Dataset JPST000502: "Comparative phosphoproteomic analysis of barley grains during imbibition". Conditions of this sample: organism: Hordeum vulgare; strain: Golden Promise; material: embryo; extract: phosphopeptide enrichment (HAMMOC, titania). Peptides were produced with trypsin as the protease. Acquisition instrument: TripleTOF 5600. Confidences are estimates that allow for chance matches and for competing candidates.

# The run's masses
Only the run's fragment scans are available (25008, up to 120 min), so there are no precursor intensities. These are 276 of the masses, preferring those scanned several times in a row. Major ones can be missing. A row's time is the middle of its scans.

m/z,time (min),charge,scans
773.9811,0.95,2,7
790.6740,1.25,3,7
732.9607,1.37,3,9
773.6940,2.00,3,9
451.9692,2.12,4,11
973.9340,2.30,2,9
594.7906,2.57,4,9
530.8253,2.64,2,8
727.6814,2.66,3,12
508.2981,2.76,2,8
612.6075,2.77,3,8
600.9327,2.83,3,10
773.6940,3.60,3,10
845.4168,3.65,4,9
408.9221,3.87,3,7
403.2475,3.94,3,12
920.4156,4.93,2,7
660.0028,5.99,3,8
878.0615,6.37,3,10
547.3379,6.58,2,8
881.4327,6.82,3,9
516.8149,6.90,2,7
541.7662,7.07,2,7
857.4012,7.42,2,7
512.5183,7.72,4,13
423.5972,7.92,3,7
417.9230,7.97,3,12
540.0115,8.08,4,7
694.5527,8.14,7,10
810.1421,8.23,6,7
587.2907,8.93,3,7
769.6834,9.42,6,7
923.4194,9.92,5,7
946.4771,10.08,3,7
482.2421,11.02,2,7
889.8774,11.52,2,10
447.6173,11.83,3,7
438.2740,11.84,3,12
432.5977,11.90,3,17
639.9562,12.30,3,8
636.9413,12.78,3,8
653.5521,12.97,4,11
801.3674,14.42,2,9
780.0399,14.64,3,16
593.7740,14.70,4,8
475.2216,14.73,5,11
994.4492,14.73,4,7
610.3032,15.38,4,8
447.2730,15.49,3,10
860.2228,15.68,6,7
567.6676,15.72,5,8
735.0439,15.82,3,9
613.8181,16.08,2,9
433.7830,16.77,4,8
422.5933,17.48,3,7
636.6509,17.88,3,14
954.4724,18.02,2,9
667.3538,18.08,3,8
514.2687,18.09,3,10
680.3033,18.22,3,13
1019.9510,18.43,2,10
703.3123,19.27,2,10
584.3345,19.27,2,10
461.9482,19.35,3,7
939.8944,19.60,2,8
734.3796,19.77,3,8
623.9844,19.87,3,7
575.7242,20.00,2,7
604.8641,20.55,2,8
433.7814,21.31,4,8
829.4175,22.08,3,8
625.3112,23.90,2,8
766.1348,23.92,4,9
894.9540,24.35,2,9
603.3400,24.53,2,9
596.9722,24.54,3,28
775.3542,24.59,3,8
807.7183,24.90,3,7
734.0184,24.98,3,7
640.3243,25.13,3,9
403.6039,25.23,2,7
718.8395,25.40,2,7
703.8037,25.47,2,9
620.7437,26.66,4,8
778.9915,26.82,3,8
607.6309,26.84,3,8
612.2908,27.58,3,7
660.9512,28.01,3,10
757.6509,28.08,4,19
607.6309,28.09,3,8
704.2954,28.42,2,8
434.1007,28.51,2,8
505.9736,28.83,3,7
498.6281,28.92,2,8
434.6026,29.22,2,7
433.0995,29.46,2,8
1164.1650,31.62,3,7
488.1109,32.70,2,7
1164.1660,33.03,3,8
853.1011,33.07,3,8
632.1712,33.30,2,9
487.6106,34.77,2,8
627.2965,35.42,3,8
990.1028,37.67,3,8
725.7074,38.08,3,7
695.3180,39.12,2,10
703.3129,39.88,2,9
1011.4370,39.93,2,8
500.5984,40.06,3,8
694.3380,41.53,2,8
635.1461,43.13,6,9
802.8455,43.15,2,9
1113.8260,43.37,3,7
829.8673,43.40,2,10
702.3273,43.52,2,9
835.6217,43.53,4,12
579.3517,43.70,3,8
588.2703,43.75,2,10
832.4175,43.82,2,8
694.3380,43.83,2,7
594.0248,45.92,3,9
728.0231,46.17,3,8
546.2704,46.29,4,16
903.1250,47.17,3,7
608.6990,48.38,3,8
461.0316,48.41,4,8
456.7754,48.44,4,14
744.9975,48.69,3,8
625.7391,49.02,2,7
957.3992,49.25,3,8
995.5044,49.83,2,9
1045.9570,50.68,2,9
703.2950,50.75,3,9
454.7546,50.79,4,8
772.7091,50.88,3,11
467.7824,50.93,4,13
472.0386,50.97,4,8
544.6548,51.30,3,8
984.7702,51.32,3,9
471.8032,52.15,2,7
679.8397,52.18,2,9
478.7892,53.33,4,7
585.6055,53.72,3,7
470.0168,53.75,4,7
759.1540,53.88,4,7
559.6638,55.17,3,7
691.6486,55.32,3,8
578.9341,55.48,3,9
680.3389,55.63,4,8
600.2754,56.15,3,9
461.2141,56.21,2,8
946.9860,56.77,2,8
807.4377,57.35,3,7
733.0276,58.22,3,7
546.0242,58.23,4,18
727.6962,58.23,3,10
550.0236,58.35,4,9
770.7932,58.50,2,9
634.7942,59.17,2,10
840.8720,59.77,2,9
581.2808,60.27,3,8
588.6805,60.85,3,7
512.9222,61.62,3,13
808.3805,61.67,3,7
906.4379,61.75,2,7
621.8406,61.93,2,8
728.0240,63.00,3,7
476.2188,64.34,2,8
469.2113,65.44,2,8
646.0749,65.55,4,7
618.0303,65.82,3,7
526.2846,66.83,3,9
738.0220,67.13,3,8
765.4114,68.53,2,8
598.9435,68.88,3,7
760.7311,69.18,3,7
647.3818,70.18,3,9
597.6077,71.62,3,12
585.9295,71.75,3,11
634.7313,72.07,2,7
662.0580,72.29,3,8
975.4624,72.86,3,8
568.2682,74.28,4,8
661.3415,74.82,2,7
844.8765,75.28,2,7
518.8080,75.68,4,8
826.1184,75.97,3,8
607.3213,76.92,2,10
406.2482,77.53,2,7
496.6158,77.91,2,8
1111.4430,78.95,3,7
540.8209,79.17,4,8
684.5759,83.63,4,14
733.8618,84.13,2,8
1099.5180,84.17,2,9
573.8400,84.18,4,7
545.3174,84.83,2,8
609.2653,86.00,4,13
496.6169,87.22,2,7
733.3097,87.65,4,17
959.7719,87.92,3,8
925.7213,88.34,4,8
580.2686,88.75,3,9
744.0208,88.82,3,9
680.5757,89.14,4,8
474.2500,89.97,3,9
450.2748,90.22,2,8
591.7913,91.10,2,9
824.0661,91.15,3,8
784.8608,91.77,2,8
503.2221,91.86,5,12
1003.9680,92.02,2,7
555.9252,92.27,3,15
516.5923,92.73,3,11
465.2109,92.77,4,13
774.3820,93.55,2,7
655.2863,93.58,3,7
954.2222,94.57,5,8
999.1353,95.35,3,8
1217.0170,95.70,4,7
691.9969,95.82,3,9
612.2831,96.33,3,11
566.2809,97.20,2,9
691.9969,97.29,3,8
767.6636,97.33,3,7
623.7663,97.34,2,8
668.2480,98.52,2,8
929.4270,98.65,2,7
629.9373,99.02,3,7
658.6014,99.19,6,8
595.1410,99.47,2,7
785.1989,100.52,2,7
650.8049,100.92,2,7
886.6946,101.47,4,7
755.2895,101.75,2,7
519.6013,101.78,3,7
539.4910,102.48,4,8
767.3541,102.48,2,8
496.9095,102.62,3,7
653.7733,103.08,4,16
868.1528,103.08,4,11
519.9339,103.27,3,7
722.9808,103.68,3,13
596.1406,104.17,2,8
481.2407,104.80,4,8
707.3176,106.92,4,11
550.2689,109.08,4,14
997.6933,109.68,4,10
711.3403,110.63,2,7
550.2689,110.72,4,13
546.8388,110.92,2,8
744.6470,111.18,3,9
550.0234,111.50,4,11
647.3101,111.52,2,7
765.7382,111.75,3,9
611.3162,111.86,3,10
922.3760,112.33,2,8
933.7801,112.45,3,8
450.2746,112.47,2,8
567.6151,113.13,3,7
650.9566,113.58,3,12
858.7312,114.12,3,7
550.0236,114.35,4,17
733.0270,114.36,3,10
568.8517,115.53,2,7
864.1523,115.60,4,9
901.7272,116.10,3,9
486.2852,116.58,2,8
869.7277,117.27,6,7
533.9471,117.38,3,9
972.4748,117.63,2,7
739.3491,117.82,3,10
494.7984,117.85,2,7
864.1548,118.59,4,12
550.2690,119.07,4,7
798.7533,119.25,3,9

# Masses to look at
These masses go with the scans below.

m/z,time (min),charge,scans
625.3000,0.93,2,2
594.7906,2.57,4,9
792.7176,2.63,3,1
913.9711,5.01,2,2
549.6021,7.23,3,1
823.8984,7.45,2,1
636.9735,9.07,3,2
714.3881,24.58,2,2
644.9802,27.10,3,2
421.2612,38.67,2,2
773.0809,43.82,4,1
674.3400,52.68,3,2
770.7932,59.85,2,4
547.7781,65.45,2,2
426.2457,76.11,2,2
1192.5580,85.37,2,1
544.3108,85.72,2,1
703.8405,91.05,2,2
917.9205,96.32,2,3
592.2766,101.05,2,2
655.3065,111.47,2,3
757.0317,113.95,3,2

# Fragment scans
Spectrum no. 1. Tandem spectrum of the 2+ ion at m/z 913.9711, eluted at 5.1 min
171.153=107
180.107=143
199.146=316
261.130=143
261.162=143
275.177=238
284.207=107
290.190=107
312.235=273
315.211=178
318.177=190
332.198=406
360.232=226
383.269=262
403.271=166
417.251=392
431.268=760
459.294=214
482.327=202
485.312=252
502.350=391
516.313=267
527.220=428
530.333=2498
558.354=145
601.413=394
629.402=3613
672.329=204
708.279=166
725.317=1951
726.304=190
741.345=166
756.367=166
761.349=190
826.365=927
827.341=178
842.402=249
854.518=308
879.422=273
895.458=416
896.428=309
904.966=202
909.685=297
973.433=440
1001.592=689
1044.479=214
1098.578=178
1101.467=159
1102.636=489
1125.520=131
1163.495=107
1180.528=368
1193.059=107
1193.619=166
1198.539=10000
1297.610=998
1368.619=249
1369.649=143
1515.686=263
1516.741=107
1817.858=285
Peak labels:
ion	m/z
b2	199.146
int(LF)	261.162
int(LFA)	332.198
int(VLF)	360.232
int(VLFA)	431.268
b4	459.294
y4	527.220
b5	530.333
a6	601.413
b6	629.402
y6-NH3	708.279
y6	725.317
y7	826.365
b9	854.518
precursor-H2O++	904.966
y8	973.433
b10	1001.592
y9	1044.479
y10	1101.467
b11	1102.636
y11-H2O	1180.528
y11	1198.539
y12	1297.610
y13	1368.619
y14	1515.686
Best match: VVLFAVPGAFTPTC(+47.98)TQK
Estimated probability: 85%
Alternatives: something unlisted (confidence 15%)

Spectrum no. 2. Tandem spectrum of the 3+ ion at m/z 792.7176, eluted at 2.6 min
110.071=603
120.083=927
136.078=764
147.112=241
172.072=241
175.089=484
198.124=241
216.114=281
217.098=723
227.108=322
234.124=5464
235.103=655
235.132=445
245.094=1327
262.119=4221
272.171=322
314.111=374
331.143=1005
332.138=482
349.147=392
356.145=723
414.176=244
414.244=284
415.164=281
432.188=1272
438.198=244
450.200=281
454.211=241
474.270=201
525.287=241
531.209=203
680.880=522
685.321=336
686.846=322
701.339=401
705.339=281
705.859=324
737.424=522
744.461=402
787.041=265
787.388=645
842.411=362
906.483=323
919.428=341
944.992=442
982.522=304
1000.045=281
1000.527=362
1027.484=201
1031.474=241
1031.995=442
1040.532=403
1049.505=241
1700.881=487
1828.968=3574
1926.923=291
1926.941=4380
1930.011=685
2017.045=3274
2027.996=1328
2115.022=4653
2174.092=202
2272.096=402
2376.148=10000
Peak labels:
ion	m/z
imm F	120.083
y1	147.112
a2	234.124
b2-NH3	245.094
b2	262.119
b3-H2O	331.143
b3	349.147
int(PEE)	356.145
b4-H2O	432.188
b4	450.200
y13-H3PO4++	680.880
y14-H3PO4++	737.424
y6-H3PO4	744.461
precursor-NH3+++	787.041
y15-NH3++	842.411
y19-NH3++	1049.505
y15	1700.881
y17-H3PO4	1828.968
y17	1926.941
y18-H3PO4	1930.011
y19-H3PO4	2017.045
y18	2027.996
y19	2115.022
precursor	2376.148
Best match: NFSTPEEIASGTSGRPRS(+79.97)FKK
Estimated probability: 65%
Alternatives: NFSTPEEIASGTS(+79.97)GRPRSFKK (confidence 10%); NFSTPEEIAS(+79.97)GTSGRPRSFKK (confidence 10%); NFSTPEEIASGT(+79.97)SGRPRSFKK (confidence 5%)
Localization is not certain.

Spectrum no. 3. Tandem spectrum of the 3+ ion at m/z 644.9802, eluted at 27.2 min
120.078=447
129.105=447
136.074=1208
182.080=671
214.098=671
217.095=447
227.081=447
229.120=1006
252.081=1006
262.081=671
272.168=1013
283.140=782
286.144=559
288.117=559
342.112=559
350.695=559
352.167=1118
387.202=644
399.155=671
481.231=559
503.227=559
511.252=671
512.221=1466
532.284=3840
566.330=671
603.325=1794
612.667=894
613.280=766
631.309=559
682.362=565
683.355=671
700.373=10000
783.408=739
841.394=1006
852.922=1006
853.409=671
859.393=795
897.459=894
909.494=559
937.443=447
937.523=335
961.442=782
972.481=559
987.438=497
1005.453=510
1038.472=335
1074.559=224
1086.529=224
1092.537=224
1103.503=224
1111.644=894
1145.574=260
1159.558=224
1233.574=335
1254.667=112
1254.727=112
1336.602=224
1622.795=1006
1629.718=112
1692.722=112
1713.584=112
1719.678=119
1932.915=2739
Peak labels:
ion	m/z
b2	229.120
int(PGQ)	283.140
y8++	350.695
y10++	481.231
b5	511.252
y6	532.284
y7	603.325
y8-H2O	682.362
y8-NH3	683.355
y8	700.373
y9-CH4SO	783.408
b8-H2O	841.394
y17++	852.922
b8	859.393
y10-CH4SO	897.459
y10	961.442
b9	972.481
b10	1086.529
y12	1145.574
b11	1233.574
Best match: LDPGQSW(+3.99)ALNM(+15.99)PAGTAGAR
Estimated probability: 85%
Alternatives: something unlisted (confidence 15%)

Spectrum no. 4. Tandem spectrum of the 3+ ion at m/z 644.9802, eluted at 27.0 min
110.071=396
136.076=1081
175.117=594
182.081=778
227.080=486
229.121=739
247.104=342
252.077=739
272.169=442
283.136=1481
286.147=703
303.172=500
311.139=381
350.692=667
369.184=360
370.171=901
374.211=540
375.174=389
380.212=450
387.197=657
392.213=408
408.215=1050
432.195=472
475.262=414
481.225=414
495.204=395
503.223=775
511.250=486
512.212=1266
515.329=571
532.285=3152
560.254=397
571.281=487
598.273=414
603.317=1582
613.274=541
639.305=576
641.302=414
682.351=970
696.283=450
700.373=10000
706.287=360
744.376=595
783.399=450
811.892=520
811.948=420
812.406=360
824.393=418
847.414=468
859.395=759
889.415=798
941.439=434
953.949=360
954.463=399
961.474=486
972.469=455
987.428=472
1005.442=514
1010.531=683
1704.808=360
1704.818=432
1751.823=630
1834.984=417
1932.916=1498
Same precursor as scan 3 and at about the same time. The peaks in common include scan 3's b5, b8, b9, y6, y7, y8, y8++ and y10++.
Peak labels:
ion	m/z
y1	175.117
b2	229.121
y3-NH3	286.147
y3	303.172
y8++	350.692
int(PGQS)	370.171
y4	374.211
y5	475.262
y10++	481.225
b5	511.250
y6	532.285
b6	598.273
y7	603.317
precursor-NH3+++	639.305
y8-H2O	682.351
y8	700.373
y9	847.414
b8	859.395
b9-H2O	954.463
b9	972.469
y11-CH4SO	1010.531
y17	1704.808
precursor	1932.916
Best match: LDPGQSW(+3.99)ALNM(+15.99)PAGTAGAR
Estimated probability: 85%
Alternatives: something unlisted (confidence 15%)

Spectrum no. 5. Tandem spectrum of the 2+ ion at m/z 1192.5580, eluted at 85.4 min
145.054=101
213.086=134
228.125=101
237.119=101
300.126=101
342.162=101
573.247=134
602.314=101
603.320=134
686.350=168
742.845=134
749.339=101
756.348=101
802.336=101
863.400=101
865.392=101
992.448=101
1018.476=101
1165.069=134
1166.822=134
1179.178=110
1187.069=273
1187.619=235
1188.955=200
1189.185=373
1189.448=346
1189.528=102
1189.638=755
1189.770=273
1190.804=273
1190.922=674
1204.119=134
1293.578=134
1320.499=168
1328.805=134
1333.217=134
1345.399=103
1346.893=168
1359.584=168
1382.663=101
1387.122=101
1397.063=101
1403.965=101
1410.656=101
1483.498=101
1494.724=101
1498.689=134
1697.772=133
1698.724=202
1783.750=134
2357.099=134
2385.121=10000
Peak labels:
ion	m/z
b5	573.247
y5	602.314
y5 13C	603.320
y6	749.339
b7-NH3	756.348
y7	863.400
y8	992.448
y14	1697.772
Best match: NETDLISLDQYVENM(+15.99)PETQK selected as M+1
Estimated probability: 90%

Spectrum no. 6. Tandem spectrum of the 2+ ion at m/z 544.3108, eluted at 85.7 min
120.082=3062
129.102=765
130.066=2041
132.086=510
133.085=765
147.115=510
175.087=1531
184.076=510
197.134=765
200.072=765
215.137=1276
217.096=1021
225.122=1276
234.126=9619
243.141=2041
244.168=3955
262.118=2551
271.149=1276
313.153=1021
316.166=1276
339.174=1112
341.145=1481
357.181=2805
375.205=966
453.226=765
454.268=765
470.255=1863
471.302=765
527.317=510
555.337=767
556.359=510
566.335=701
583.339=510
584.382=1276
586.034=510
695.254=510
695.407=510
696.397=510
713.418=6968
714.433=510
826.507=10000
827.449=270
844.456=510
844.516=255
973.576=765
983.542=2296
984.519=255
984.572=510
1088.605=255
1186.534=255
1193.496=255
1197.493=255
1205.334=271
Peak labels:
ion	m/z
imm F	120.082
y1-H2O	129.102
y1	147.115
a2	234.126
y2	244.168
b2	262.118
int(ELN)	357.181
b3	375.205
y4-NH3	454.268
y5	584.382
y6-H2O	695.407
y6-NH3	696.397
y6	713.418
y7	826.507
b7	844.456
y8	973.576
Best match: NFLELNLPK
Estimated probability: 99%

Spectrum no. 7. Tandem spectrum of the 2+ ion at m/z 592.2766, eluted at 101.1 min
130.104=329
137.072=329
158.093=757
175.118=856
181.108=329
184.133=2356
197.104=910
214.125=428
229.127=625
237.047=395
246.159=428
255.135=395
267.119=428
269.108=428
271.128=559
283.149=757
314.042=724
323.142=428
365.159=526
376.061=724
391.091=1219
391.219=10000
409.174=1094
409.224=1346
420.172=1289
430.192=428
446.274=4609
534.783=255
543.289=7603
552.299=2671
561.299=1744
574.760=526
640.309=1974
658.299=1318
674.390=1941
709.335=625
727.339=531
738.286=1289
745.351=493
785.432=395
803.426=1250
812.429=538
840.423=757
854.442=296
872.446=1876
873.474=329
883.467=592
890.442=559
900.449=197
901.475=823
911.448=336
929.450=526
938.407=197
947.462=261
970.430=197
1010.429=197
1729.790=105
Peak labels:
ion	m/z
y1-NH3	158.093
y1	175.118
b2-NH3	197.104
y2-NH3	229.127
y2	246.159
b3-H3PO4	283.149
y4	446.274
precursor-H3PO4++	543.289
y5	561.299
b6-H3PO4	640.309
y6	674.390
b7-H3PO4	727.339
b6	738.286
y7-H2O	785.432
y7	803.426
b8-H3PO4	840.423
y8-H3PO4	872.446
b9-H3PO4	911.448
b8	938.407
y8	970.430
Best match: GRS(+79.97)ELDSLAR
Estimated probability: 99%

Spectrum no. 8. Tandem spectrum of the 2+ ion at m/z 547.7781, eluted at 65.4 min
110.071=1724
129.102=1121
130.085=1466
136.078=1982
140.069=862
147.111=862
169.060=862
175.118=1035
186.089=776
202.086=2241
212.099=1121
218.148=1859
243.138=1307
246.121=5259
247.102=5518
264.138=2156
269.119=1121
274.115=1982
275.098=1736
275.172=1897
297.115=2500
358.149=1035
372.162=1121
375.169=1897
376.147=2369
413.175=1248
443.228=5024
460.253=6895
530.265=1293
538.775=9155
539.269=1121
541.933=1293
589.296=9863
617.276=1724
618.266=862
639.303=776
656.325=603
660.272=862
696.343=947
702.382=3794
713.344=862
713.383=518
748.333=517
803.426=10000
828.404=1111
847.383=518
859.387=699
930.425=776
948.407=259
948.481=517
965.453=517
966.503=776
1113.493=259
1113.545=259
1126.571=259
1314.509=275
Peak labels:
ion	m/z
y1-H2O	129.102
y1-NH3	130.085
imm Y	136.078
y1	147.111
int(GQ)	186.089
y2	218.148
a2	264.138
b2-H2O	274.115
y3	275.172
b3-H2O	375.169
b3-NH3	376.147
y5-NH3	443.228
y5	460.253
precursor-H2O++	538.775
precursor-NH3++	539.269
y6	589.296
y7	702.382
y8	803.426
b8-H2O	859.387
b9-H2O	930.425
y9-H2O	948.481
y9	966.503
Best match: QYTLEGQGAK
Estimated probability: 99%

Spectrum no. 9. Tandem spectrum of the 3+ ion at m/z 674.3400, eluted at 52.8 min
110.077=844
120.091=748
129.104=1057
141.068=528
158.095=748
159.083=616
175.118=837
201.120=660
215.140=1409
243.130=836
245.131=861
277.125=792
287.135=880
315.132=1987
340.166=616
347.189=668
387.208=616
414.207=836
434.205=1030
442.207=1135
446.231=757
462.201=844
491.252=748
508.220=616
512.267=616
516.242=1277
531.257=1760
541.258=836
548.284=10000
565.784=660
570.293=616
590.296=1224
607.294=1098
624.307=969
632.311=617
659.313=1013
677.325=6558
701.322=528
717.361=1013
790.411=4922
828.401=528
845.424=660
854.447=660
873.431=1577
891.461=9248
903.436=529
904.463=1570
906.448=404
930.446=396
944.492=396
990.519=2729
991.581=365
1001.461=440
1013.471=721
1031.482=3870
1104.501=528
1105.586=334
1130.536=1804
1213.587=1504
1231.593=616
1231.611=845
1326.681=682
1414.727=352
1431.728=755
Peak labels:
ion	m/z
y1-NH3	158.095
y1	175.118
int(TL)	215.140
int(PF)	245.131
a3	287.135
b3	315.132
y3-NH3	434.205
y7++	446.231
b4	462.201
b9++	516.242
y4-NH3	531.257
y4	548.284
b10++	565.784
b5	590.296
b11-H2O++	607.294
y10++	624.307
y5-H2O	659.313
y5	677.325
y6	790.411
y14-NH3++	845.424
y7-H2O	873.431
y7	891.461
b8	903.436
y8	990.519
b9-H2O	1013.471
b9	1031.482
b10	1130.536
b11-H2O	1213.587
b11	1231.593
b12-H2O	1326.681
y12	1431.728
Best match: ADQFKPSEQVTLEPFER
Estimated probability: 99%

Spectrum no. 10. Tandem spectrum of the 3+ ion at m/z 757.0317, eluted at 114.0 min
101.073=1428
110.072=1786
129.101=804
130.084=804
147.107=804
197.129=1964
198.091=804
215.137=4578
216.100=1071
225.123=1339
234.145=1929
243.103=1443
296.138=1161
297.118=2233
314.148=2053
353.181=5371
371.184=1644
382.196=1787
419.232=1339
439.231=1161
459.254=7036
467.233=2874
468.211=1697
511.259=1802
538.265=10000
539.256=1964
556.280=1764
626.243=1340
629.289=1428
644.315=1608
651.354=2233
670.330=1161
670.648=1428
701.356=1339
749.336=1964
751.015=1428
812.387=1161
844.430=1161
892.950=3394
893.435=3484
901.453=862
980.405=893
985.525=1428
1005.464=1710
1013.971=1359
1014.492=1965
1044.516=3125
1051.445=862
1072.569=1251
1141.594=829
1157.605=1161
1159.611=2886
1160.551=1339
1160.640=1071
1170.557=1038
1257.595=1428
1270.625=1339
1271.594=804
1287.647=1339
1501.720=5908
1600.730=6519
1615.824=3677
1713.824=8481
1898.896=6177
Peak labels:
ion	m/z
y1-H2O	129.101
y1-NH3	130.084
a2	215.137
b2-H2O	225.123
y2	234.145
int(QNA)	314.148
b3-H2O	353.181
y4	459.254
b4-H2O	467.233
b4-NH3	468.211
b5-H2O	538.265
b5-NH3	539.256
b5	556.280
y5	626.243
y11++	629.289
b6-H2O	651.354
precursor-H2O+++	751.015
y9-H3PO4	985.525
y18-NH3++	1005.464
y18++	1013.971
y10-H3PO4	1072.569
y11-H3PO4	1159.611
y10	1170.557
y11	1257.595
y12-H3PO4	1287.647
y14	1600.730
y15-H3PO4	1615.824
y15	1713.824
y17	1898.896
Best match: ELQNALSQQSSSTRLS(+79.97)PQSK
Estimated probability: 85%
Alternatives: ELQNALSQQSSST(+79.97)RLSPQSK (confidence 5%)
Localization is not certain.

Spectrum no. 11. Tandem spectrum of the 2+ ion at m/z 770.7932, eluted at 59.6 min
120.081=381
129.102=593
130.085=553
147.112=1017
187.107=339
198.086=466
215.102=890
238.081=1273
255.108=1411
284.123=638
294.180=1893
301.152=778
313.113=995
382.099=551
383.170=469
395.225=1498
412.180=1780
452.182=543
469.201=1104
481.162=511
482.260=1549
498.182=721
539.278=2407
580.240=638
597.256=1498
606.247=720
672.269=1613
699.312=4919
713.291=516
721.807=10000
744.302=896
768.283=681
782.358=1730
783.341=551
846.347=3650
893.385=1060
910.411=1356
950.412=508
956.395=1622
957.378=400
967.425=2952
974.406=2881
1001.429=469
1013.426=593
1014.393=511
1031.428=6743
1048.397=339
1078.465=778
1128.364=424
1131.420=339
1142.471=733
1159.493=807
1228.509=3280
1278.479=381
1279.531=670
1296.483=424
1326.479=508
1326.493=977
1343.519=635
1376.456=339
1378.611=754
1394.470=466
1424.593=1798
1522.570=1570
Peak labels:
ion	m/z
imm F	120.081
y1-H2O	129.102
y1-NH3	130.085
y1	147.112
a2	187.107
b2	215.102
b3-H3PO4	284.123
y2	294.180
b3	382.099
y3	395.225
b4-H3PO4	412.180
b5-H3PO4	469.201
y4	482.260
y5	539.278
y10++	580.240
b6-H3PO4	597.256
y12-H3PO4++	672.269
y6	699.312
precursor-H3PO4++	721.807
b7-H3PO4	744.302
y7	846.347
y8-CH4SO	910.411
y8-H2O	956.395
y8-NH3	957.378
y9-CH4SO	967.425
y8	974.406
y9-NH3	1014.393
y9	1031.428
y10	1159.493
y11-H3PO4	1228.509
b12-H3PO4	1296.483
y11	1326.479
y12-H3PO4	1343.519
b12-H2O	1376.456
b12	1394.470
Best match: VDS(+79.97)QGQM(+15.99)C(+57.02)GSTFK
Estimated probability: 99%

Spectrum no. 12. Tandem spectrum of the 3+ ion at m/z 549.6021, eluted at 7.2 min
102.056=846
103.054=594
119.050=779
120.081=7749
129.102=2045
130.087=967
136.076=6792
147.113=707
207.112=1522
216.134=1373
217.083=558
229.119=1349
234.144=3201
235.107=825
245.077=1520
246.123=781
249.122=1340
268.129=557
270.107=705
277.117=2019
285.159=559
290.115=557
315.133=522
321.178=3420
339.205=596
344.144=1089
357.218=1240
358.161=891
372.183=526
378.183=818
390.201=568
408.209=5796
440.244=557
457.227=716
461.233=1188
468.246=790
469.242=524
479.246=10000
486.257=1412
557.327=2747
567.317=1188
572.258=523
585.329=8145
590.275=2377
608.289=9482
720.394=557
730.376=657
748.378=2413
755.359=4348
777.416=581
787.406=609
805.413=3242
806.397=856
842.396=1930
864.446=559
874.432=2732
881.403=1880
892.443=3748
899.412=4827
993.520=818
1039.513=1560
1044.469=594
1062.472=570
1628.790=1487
Peak labels:
ion	m/z
imm E	102.056
imm F	120.081
y1-H2O	129.102
y1-NH3	130.087
imm Y	136.076
y1	147.113
int(SF-CO)	207.112
y2-H2O	216.134
int(DE-CO)	217.083
int(LD)	229.119
y2	234.144
int(SF)	235.107
int(DE)	245.077
int(FE-CO)	249.122
int(FE)	277.117
y3	321.178
b3-H2O	339.205
int(DEV)	344.144
b3	357.218
int(LDE)	358.161
y7++	378.183
y4-H2O	390.201
y4	408.209
int(LDEV)	457.227
y5-H2O	461.233
b4-H2O	468.246
y5	479.246
b4	486.257
a5	557.327
b5-H2O	567.317
b5	585.329
y6-H2O	590.275
y6	608.289
a6	720.394
b6-H2O	730.376
b6	748.378
y7	755.359
a7	777.416
b7-H2O	787.406
b7	805.413
y8	842.396
a8	864.446
b8-H2O	874.432
y9-H2O	881.403
b8	892.443
y9	899.412
b9	1039.513
y10-H2O	1044.469
y10	1062.472
Best match: KLDEVYGSFEASSSK
Estimated probability: 99%

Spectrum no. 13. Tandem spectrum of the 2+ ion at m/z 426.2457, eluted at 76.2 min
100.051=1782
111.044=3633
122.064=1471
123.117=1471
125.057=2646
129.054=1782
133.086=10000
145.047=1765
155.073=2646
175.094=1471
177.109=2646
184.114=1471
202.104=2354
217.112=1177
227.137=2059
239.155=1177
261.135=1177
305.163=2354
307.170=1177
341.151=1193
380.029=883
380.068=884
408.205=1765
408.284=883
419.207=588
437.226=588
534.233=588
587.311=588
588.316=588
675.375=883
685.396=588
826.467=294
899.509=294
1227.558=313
Peak labels: nothing assigned
Best match: no peptide assigned

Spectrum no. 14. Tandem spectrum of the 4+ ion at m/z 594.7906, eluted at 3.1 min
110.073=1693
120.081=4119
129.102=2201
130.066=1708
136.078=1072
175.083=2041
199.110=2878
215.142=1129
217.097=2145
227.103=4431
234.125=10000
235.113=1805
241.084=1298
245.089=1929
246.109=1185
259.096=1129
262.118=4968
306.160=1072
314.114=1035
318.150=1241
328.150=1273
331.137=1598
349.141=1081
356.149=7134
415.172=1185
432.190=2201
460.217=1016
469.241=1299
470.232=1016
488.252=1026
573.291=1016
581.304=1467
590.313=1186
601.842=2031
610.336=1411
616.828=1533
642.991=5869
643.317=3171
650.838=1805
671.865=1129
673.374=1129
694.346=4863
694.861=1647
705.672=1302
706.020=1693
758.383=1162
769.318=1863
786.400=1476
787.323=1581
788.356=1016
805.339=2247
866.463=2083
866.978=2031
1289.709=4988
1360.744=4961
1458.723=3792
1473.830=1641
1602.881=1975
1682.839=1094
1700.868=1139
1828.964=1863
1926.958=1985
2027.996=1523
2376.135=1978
Peak labels:
ion	m/z
imm F	120.081
y1-H2O	129.102
int(TP)	199.110
int(PE)	227.103
a2	234.125
b2-NH3	245.089
int(SGT)	246.109
b2	262.118
int(TPE)	328.150
b3-H2O	331.137
int(PEE)	356.149
b4-H2O	432.190
y11-H3PO4++	601.842
y17+++	642.991
y11++	650.838
y12++	694.346
y19+++	705.672
y14++	786.400
b7-H2O	787.323
b7	805.339
y16-H3PO4++	866.463
y12-H3PO4	1289.709
y13-H3PO4	1360.744
y13	1458.723
y14-H3PO4	1473.830
y15-H3PO4	1602.881
y15-H2O	1682.839
y15	1700.868
y17-H3PO4	1828.964
y17	1926.958
y18	2027.996
precursor	2376.135
Best match: NFSTPEEIASGTSGRPRS(+79.97)FKK
Estimated probability: 30%
Alternatives: NFSTPEEIASGTS(+79.97)GRPRSFKK (confidence 30%); NFSTPEEIASGT(+79.97)SGRPRSFKK (confidence 25%)
Localization is not certain.

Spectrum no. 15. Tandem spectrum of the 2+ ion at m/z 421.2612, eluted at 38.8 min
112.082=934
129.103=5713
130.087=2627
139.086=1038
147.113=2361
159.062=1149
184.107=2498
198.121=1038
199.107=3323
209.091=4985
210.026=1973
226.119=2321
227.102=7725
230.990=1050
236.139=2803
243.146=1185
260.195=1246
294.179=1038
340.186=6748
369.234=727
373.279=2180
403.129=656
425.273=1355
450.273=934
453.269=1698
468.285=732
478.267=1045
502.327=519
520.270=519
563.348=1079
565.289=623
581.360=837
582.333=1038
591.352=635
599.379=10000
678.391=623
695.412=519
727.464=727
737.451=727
Peak labels:
ion	m/z
y1-H2O	129.103
y1-NH3	130.087
y1	147.113
b2-NH3	226.119
b2	243.146
y2	260.195
int(PEL)	340.186
y3	373.279
int(PELL)	453.269
int(KPEL)	468.285
y4	502.327
y5-H2O	581.360
b5	582.333
y5	599.379
b6-NH3	678.391
b6	695.412
y6	727.464
Best match: NKPELLK
Estimated probability: 99%

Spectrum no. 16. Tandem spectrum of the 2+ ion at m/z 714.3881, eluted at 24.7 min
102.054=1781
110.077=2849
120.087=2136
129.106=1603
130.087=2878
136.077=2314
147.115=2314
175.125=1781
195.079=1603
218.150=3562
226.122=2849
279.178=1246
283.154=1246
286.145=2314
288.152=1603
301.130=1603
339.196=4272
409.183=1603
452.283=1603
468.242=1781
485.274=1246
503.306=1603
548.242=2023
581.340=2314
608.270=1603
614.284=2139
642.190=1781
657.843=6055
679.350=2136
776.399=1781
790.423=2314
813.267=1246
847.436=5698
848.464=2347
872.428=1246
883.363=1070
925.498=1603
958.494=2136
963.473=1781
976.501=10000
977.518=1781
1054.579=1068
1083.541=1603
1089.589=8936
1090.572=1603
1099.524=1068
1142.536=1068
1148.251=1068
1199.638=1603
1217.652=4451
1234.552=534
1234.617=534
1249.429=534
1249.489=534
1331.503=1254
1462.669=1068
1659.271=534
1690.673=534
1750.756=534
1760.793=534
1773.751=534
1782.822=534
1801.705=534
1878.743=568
Peak labels:
ion	m/z
imm E	102.054
y1-NH3	130.087
y1	147.115
y2	218.150
b3	339.196
b4	452.283
int(PQLE)	468.242
y5-H2O	485.274
b5	581.340
y13++	657.843
y8	790.423
y9	847.436
b9	925.498
y10-H2O	958.494
y10	976.501
y11	1089.589
y12-H2O	1199.638
y12	1217.652
Best match: LPQLEGTSVEGVAK
Estimated probability: 99%

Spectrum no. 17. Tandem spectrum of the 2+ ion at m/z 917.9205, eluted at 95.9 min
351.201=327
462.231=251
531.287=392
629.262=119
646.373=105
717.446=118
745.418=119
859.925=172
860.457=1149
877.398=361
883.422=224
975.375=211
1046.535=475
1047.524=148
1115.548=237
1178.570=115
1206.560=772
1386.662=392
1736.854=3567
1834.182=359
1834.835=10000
Peak labels:
ion	m/z
y3	351.201
y5-H3PO4	531.287
y5	629.262
b7	860.457
y7-H3PO4	877.398
y7	975.375
b8	1046.535
a9	1178.570
b9	1206.560
b11-H3PO4	1386.662
Best match: RTIQFVDWC(+57.02)PT(+79.97)GFK
Estimated probability: 90%

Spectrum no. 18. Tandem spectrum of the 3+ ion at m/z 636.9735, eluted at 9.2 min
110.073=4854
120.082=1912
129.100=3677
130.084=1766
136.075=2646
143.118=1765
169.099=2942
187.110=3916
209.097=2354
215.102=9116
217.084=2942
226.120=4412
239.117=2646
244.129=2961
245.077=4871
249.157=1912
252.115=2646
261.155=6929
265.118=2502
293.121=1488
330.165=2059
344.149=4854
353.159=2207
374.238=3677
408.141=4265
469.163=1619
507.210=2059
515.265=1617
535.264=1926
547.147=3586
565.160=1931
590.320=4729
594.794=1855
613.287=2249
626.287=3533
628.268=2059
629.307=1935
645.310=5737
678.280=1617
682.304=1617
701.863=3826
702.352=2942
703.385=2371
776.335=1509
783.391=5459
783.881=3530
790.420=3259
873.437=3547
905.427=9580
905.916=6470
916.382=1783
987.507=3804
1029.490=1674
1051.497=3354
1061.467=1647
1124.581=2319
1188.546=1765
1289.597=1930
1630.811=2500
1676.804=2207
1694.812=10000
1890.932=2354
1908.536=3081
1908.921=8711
Peak labels:
ion	m/z
imm H	110.073
y1-H2O	129.100
y1-NH3	130.084
imm Y	136.075
a2	187.110
b2	215.102
int(TD)	217.084
y2-NH3	244.129
int(DE)	245.077
y2	261.155
int(LTD)	330.165
b3	344.149
int(THN)	353.159
y3	374.238
int(DEY)	408.141
b4	507.210
y5	590.320
y10++	594.794
y11++	645.310
y12++	701.863
y6	703.385
y13++	783.391
y7	790.420
y15++	905.427
y9-CH4SO	987.507
y9	1051.497
y10	1188.546
y11	1289.597
y14-CH4SO	1630.811
y14-H2O	1676.804
y14	1694.812
Best match: VDEYITHNM(+15.99)SLTDINK
Estimated probability: 99%

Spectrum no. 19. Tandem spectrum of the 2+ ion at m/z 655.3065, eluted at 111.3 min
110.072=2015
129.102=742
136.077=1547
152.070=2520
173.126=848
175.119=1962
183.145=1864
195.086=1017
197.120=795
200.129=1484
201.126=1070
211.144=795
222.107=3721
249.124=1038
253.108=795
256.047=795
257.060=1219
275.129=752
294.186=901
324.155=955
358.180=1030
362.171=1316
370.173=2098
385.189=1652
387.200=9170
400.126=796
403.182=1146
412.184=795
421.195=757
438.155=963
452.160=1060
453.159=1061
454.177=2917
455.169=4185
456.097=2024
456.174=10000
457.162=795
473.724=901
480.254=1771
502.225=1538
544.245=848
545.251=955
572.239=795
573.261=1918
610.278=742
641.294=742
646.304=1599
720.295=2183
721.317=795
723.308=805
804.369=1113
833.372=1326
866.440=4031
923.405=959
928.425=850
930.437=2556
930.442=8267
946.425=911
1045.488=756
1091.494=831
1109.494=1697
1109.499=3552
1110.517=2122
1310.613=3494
Peak labels:
ion	m/z
imm Y	136.077
a2	173.126
y1	175.119
b2	201.126
y3-NH3	370.173
y3	387.200
y8++	473.724
y4	502.225
y5	573.261
precursor-H2O++	646.304
y6	720.295
y7	833.372
b8	923.405
y8-H2O	928.425
y8	946.425
y9-CH4SO	1045.488
y9-H2O	1091.494
y9	1109.494
Best match: VTYP(+15.99)IM(+15.99)ADPDR
Estimated probability: 80%
Alternatives: something unlisted (confidence 20%)

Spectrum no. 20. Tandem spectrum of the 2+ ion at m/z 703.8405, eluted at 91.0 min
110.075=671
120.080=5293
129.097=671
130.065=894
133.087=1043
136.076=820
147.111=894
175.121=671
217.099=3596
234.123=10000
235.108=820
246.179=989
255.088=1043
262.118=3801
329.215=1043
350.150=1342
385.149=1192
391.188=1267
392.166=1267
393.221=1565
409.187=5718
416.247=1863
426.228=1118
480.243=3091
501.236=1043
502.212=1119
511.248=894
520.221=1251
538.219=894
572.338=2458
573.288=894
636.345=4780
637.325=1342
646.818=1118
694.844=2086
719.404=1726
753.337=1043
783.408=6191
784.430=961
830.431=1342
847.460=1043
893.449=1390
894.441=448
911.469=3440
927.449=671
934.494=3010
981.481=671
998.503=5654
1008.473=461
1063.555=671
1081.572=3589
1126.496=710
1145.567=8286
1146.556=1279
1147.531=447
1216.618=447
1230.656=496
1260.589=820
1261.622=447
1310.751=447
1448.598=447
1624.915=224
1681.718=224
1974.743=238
Peak labels:
ion	m/z
imm F	120.080
y1	147.111
int(FS-H2O)	217.099
a2	234.123
int(FS)	235.108
y2	246.179
b2	262.118
b3-NH3	392.166
y3	393.221
b3	409.187
y4-CH4SO	416.247
y4	480.243
y6-CH4SO	572.338
y10++	573.288
y6	636.345
y11++	646.818
precursor-H2O++	694.844
y7-CH4SO	719.404
b6-H2O	753.337
y7	783.408
y8-H2O	893.449
y8-NH3	894.441
y8	911.469
b8	927.449
y9-CH4SO	934.494
y9-NH3	981.481
y9	998.503
y10-CH4SO	1081.572
y10	1145.567
b11	1260.589
Best match: NFFSQFGVSM(+15.99)VK
Estimated probability: 99%

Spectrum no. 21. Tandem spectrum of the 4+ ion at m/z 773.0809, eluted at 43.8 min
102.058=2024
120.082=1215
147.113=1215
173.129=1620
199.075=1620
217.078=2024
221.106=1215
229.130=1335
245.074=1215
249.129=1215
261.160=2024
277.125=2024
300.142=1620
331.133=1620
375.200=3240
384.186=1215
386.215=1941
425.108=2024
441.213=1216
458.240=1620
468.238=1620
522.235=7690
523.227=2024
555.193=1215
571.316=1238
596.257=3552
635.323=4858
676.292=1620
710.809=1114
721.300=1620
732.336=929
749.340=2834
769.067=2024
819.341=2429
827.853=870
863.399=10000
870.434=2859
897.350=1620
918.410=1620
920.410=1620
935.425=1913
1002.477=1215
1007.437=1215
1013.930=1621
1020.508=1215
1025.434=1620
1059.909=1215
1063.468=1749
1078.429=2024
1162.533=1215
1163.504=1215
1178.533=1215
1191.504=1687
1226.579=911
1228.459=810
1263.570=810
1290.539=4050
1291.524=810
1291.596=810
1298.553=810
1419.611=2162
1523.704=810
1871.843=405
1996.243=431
Peak labels:
ion	m/z
imm F	120.082
y1	147.113
y2	261.160
y3	375.200
y4-CH4SO	458.240
y4	522.235
b8++	596.257
y5	635.323
b15+++	676.292
y6-NH3	732.336
y7	863.399
b15++	1013.930
y9	1063.468
b7	1078.429
y10	1178.533
b8	1191.504
y11-NH3	1290.539
b10	1419.611
Best match: RHFC(+305.07)GTALVEFSEEDEANNIM(+15.99)NNK
Estimated probability: 35%
Alternatives: something unlisted (confidence 65%)

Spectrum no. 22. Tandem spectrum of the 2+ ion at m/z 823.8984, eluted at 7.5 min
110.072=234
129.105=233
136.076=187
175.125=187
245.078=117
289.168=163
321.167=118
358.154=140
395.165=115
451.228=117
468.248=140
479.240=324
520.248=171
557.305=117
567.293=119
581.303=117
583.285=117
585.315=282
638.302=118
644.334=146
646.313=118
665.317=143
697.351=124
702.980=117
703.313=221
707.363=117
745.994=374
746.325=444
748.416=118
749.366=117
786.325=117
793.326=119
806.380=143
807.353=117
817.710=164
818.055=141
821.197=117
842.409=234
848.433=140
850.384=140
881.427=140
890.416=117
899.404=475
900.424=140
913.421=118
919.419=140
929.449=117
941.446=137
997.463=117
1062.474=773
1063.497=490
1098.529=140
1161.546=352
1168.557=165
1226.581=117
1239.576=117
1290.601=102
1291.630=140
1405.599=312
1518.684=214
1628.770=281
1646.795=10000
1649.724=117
Same neutral mass as scan 12, in a different charge state and at about the same time. Shared peaks include that scan's b5, y5, y9 and y10.
Peak labels:
ion	m/z
imm Y	136.076
b4-H2O	468.248
y5	479.240
b9++	520.248
b5	585.315
y13++	703.313
y9	899.404
y10	1062.474
y11	1161.546
b10	1168.557
b11	1239.576
y12	1290.601
y13	1405.599
y14	1518.684
Best match: KLDEVYGSFEASSSK
Estimated probability: 99%

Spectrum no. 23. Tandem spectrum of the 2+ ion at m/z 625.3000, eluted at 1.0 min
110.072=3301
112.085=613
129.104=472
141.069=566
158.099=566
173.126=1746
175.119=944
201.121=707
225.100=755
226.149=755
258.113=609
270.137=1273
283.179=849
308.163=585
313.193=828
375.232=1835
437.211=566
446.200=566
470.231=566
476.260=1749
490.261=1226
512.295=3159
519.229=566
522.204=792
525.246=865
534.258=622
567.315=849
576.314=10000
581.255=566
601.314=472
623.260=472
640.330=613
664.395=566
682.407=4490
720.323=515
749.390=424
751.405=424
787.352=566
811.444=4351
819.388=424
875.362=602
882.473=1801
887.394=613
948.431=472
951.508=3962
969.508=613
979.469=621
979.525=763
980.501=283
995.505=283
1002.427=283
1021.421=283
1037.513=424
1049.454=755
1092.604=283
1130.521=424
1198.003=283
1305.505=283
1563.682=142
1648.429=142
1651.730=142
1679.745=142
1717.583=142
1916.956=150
Peak labels:
ion	m/z
imm H	110.072
a2	173.126
y1	175.119
b2	201.121
int(HS)	225.100
y5++	313.193
y3	375.232
int(EGLH)	437.211
b5-H3PO4	470.231
y9-H3PO4++	476.260
y4	512.295
y9++	525.246
precursor-H3PO4++	576.314
b7-H3PO4	640.330
y6-H2O	664.395
y6	682.407
y7	811.444
b8	875.362
y8	882.473
y9-H3PO4	951.508
Best match: SIS(+79.97)AEGLHSLR
Estimated probability: 98%

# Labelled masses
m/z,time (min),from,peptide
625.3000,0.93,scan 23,SIS(+79.97)AEGLHSLR
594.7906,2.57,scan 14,NFSTPEEIASGTSGRPRS(+79.97)FKK (site uncertain)
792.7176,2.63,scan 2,NFSTPEEIASGTSGRPRS(+79.97)FKK (site uncertain)
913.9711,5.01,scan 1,VVLFAVPGAFTPTC(+47.98)TQK
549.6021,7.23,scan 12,KLDEVYGSFEASSSK
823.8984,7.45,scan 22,KLDEVYGSFEASSSK
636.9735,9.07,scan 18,VDEYITHNM(+15.99)SLTDINK
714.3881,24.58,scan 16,LPQLEGTSVEGVAK
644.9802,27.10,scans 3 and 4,LDPGQSW(+3.99)ALNM(+15.99)PAGTAGAR
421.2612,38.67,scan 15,NKPELLK
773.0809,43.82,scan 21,RHFC(+305.07)GTALVEFSEEDEANNIM(+15.99)NNK (only a guess)
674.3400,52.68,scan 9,ADQFKPSEQVTLEPFER
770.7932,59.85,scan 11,VDS(+79.97)QGQM(+15.99)C(+57.02)GSTFK
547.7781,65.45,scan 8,QYTLEGQGAK
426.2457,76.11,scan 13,unknown
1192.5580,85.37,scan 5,NETDLISLDQYVENM(+15.99)PETQK selected as M+1
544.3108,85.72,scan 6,NFLELNLPK
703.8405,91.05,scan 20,NFFSQFGVSM(+15.99)VK
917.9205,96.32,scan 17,RTIQFVDWC(+57.02)PT(+79.97)GFK
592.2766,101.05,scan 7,GRS(+79.97)ELDSLAR
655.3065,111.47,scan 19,VTYP(+15.99)IM(+15.99)ADPDR (uncertain)
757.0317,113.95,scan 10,ELQNALSQQSSSTRLS(+79.97)PQSK (site uncertain)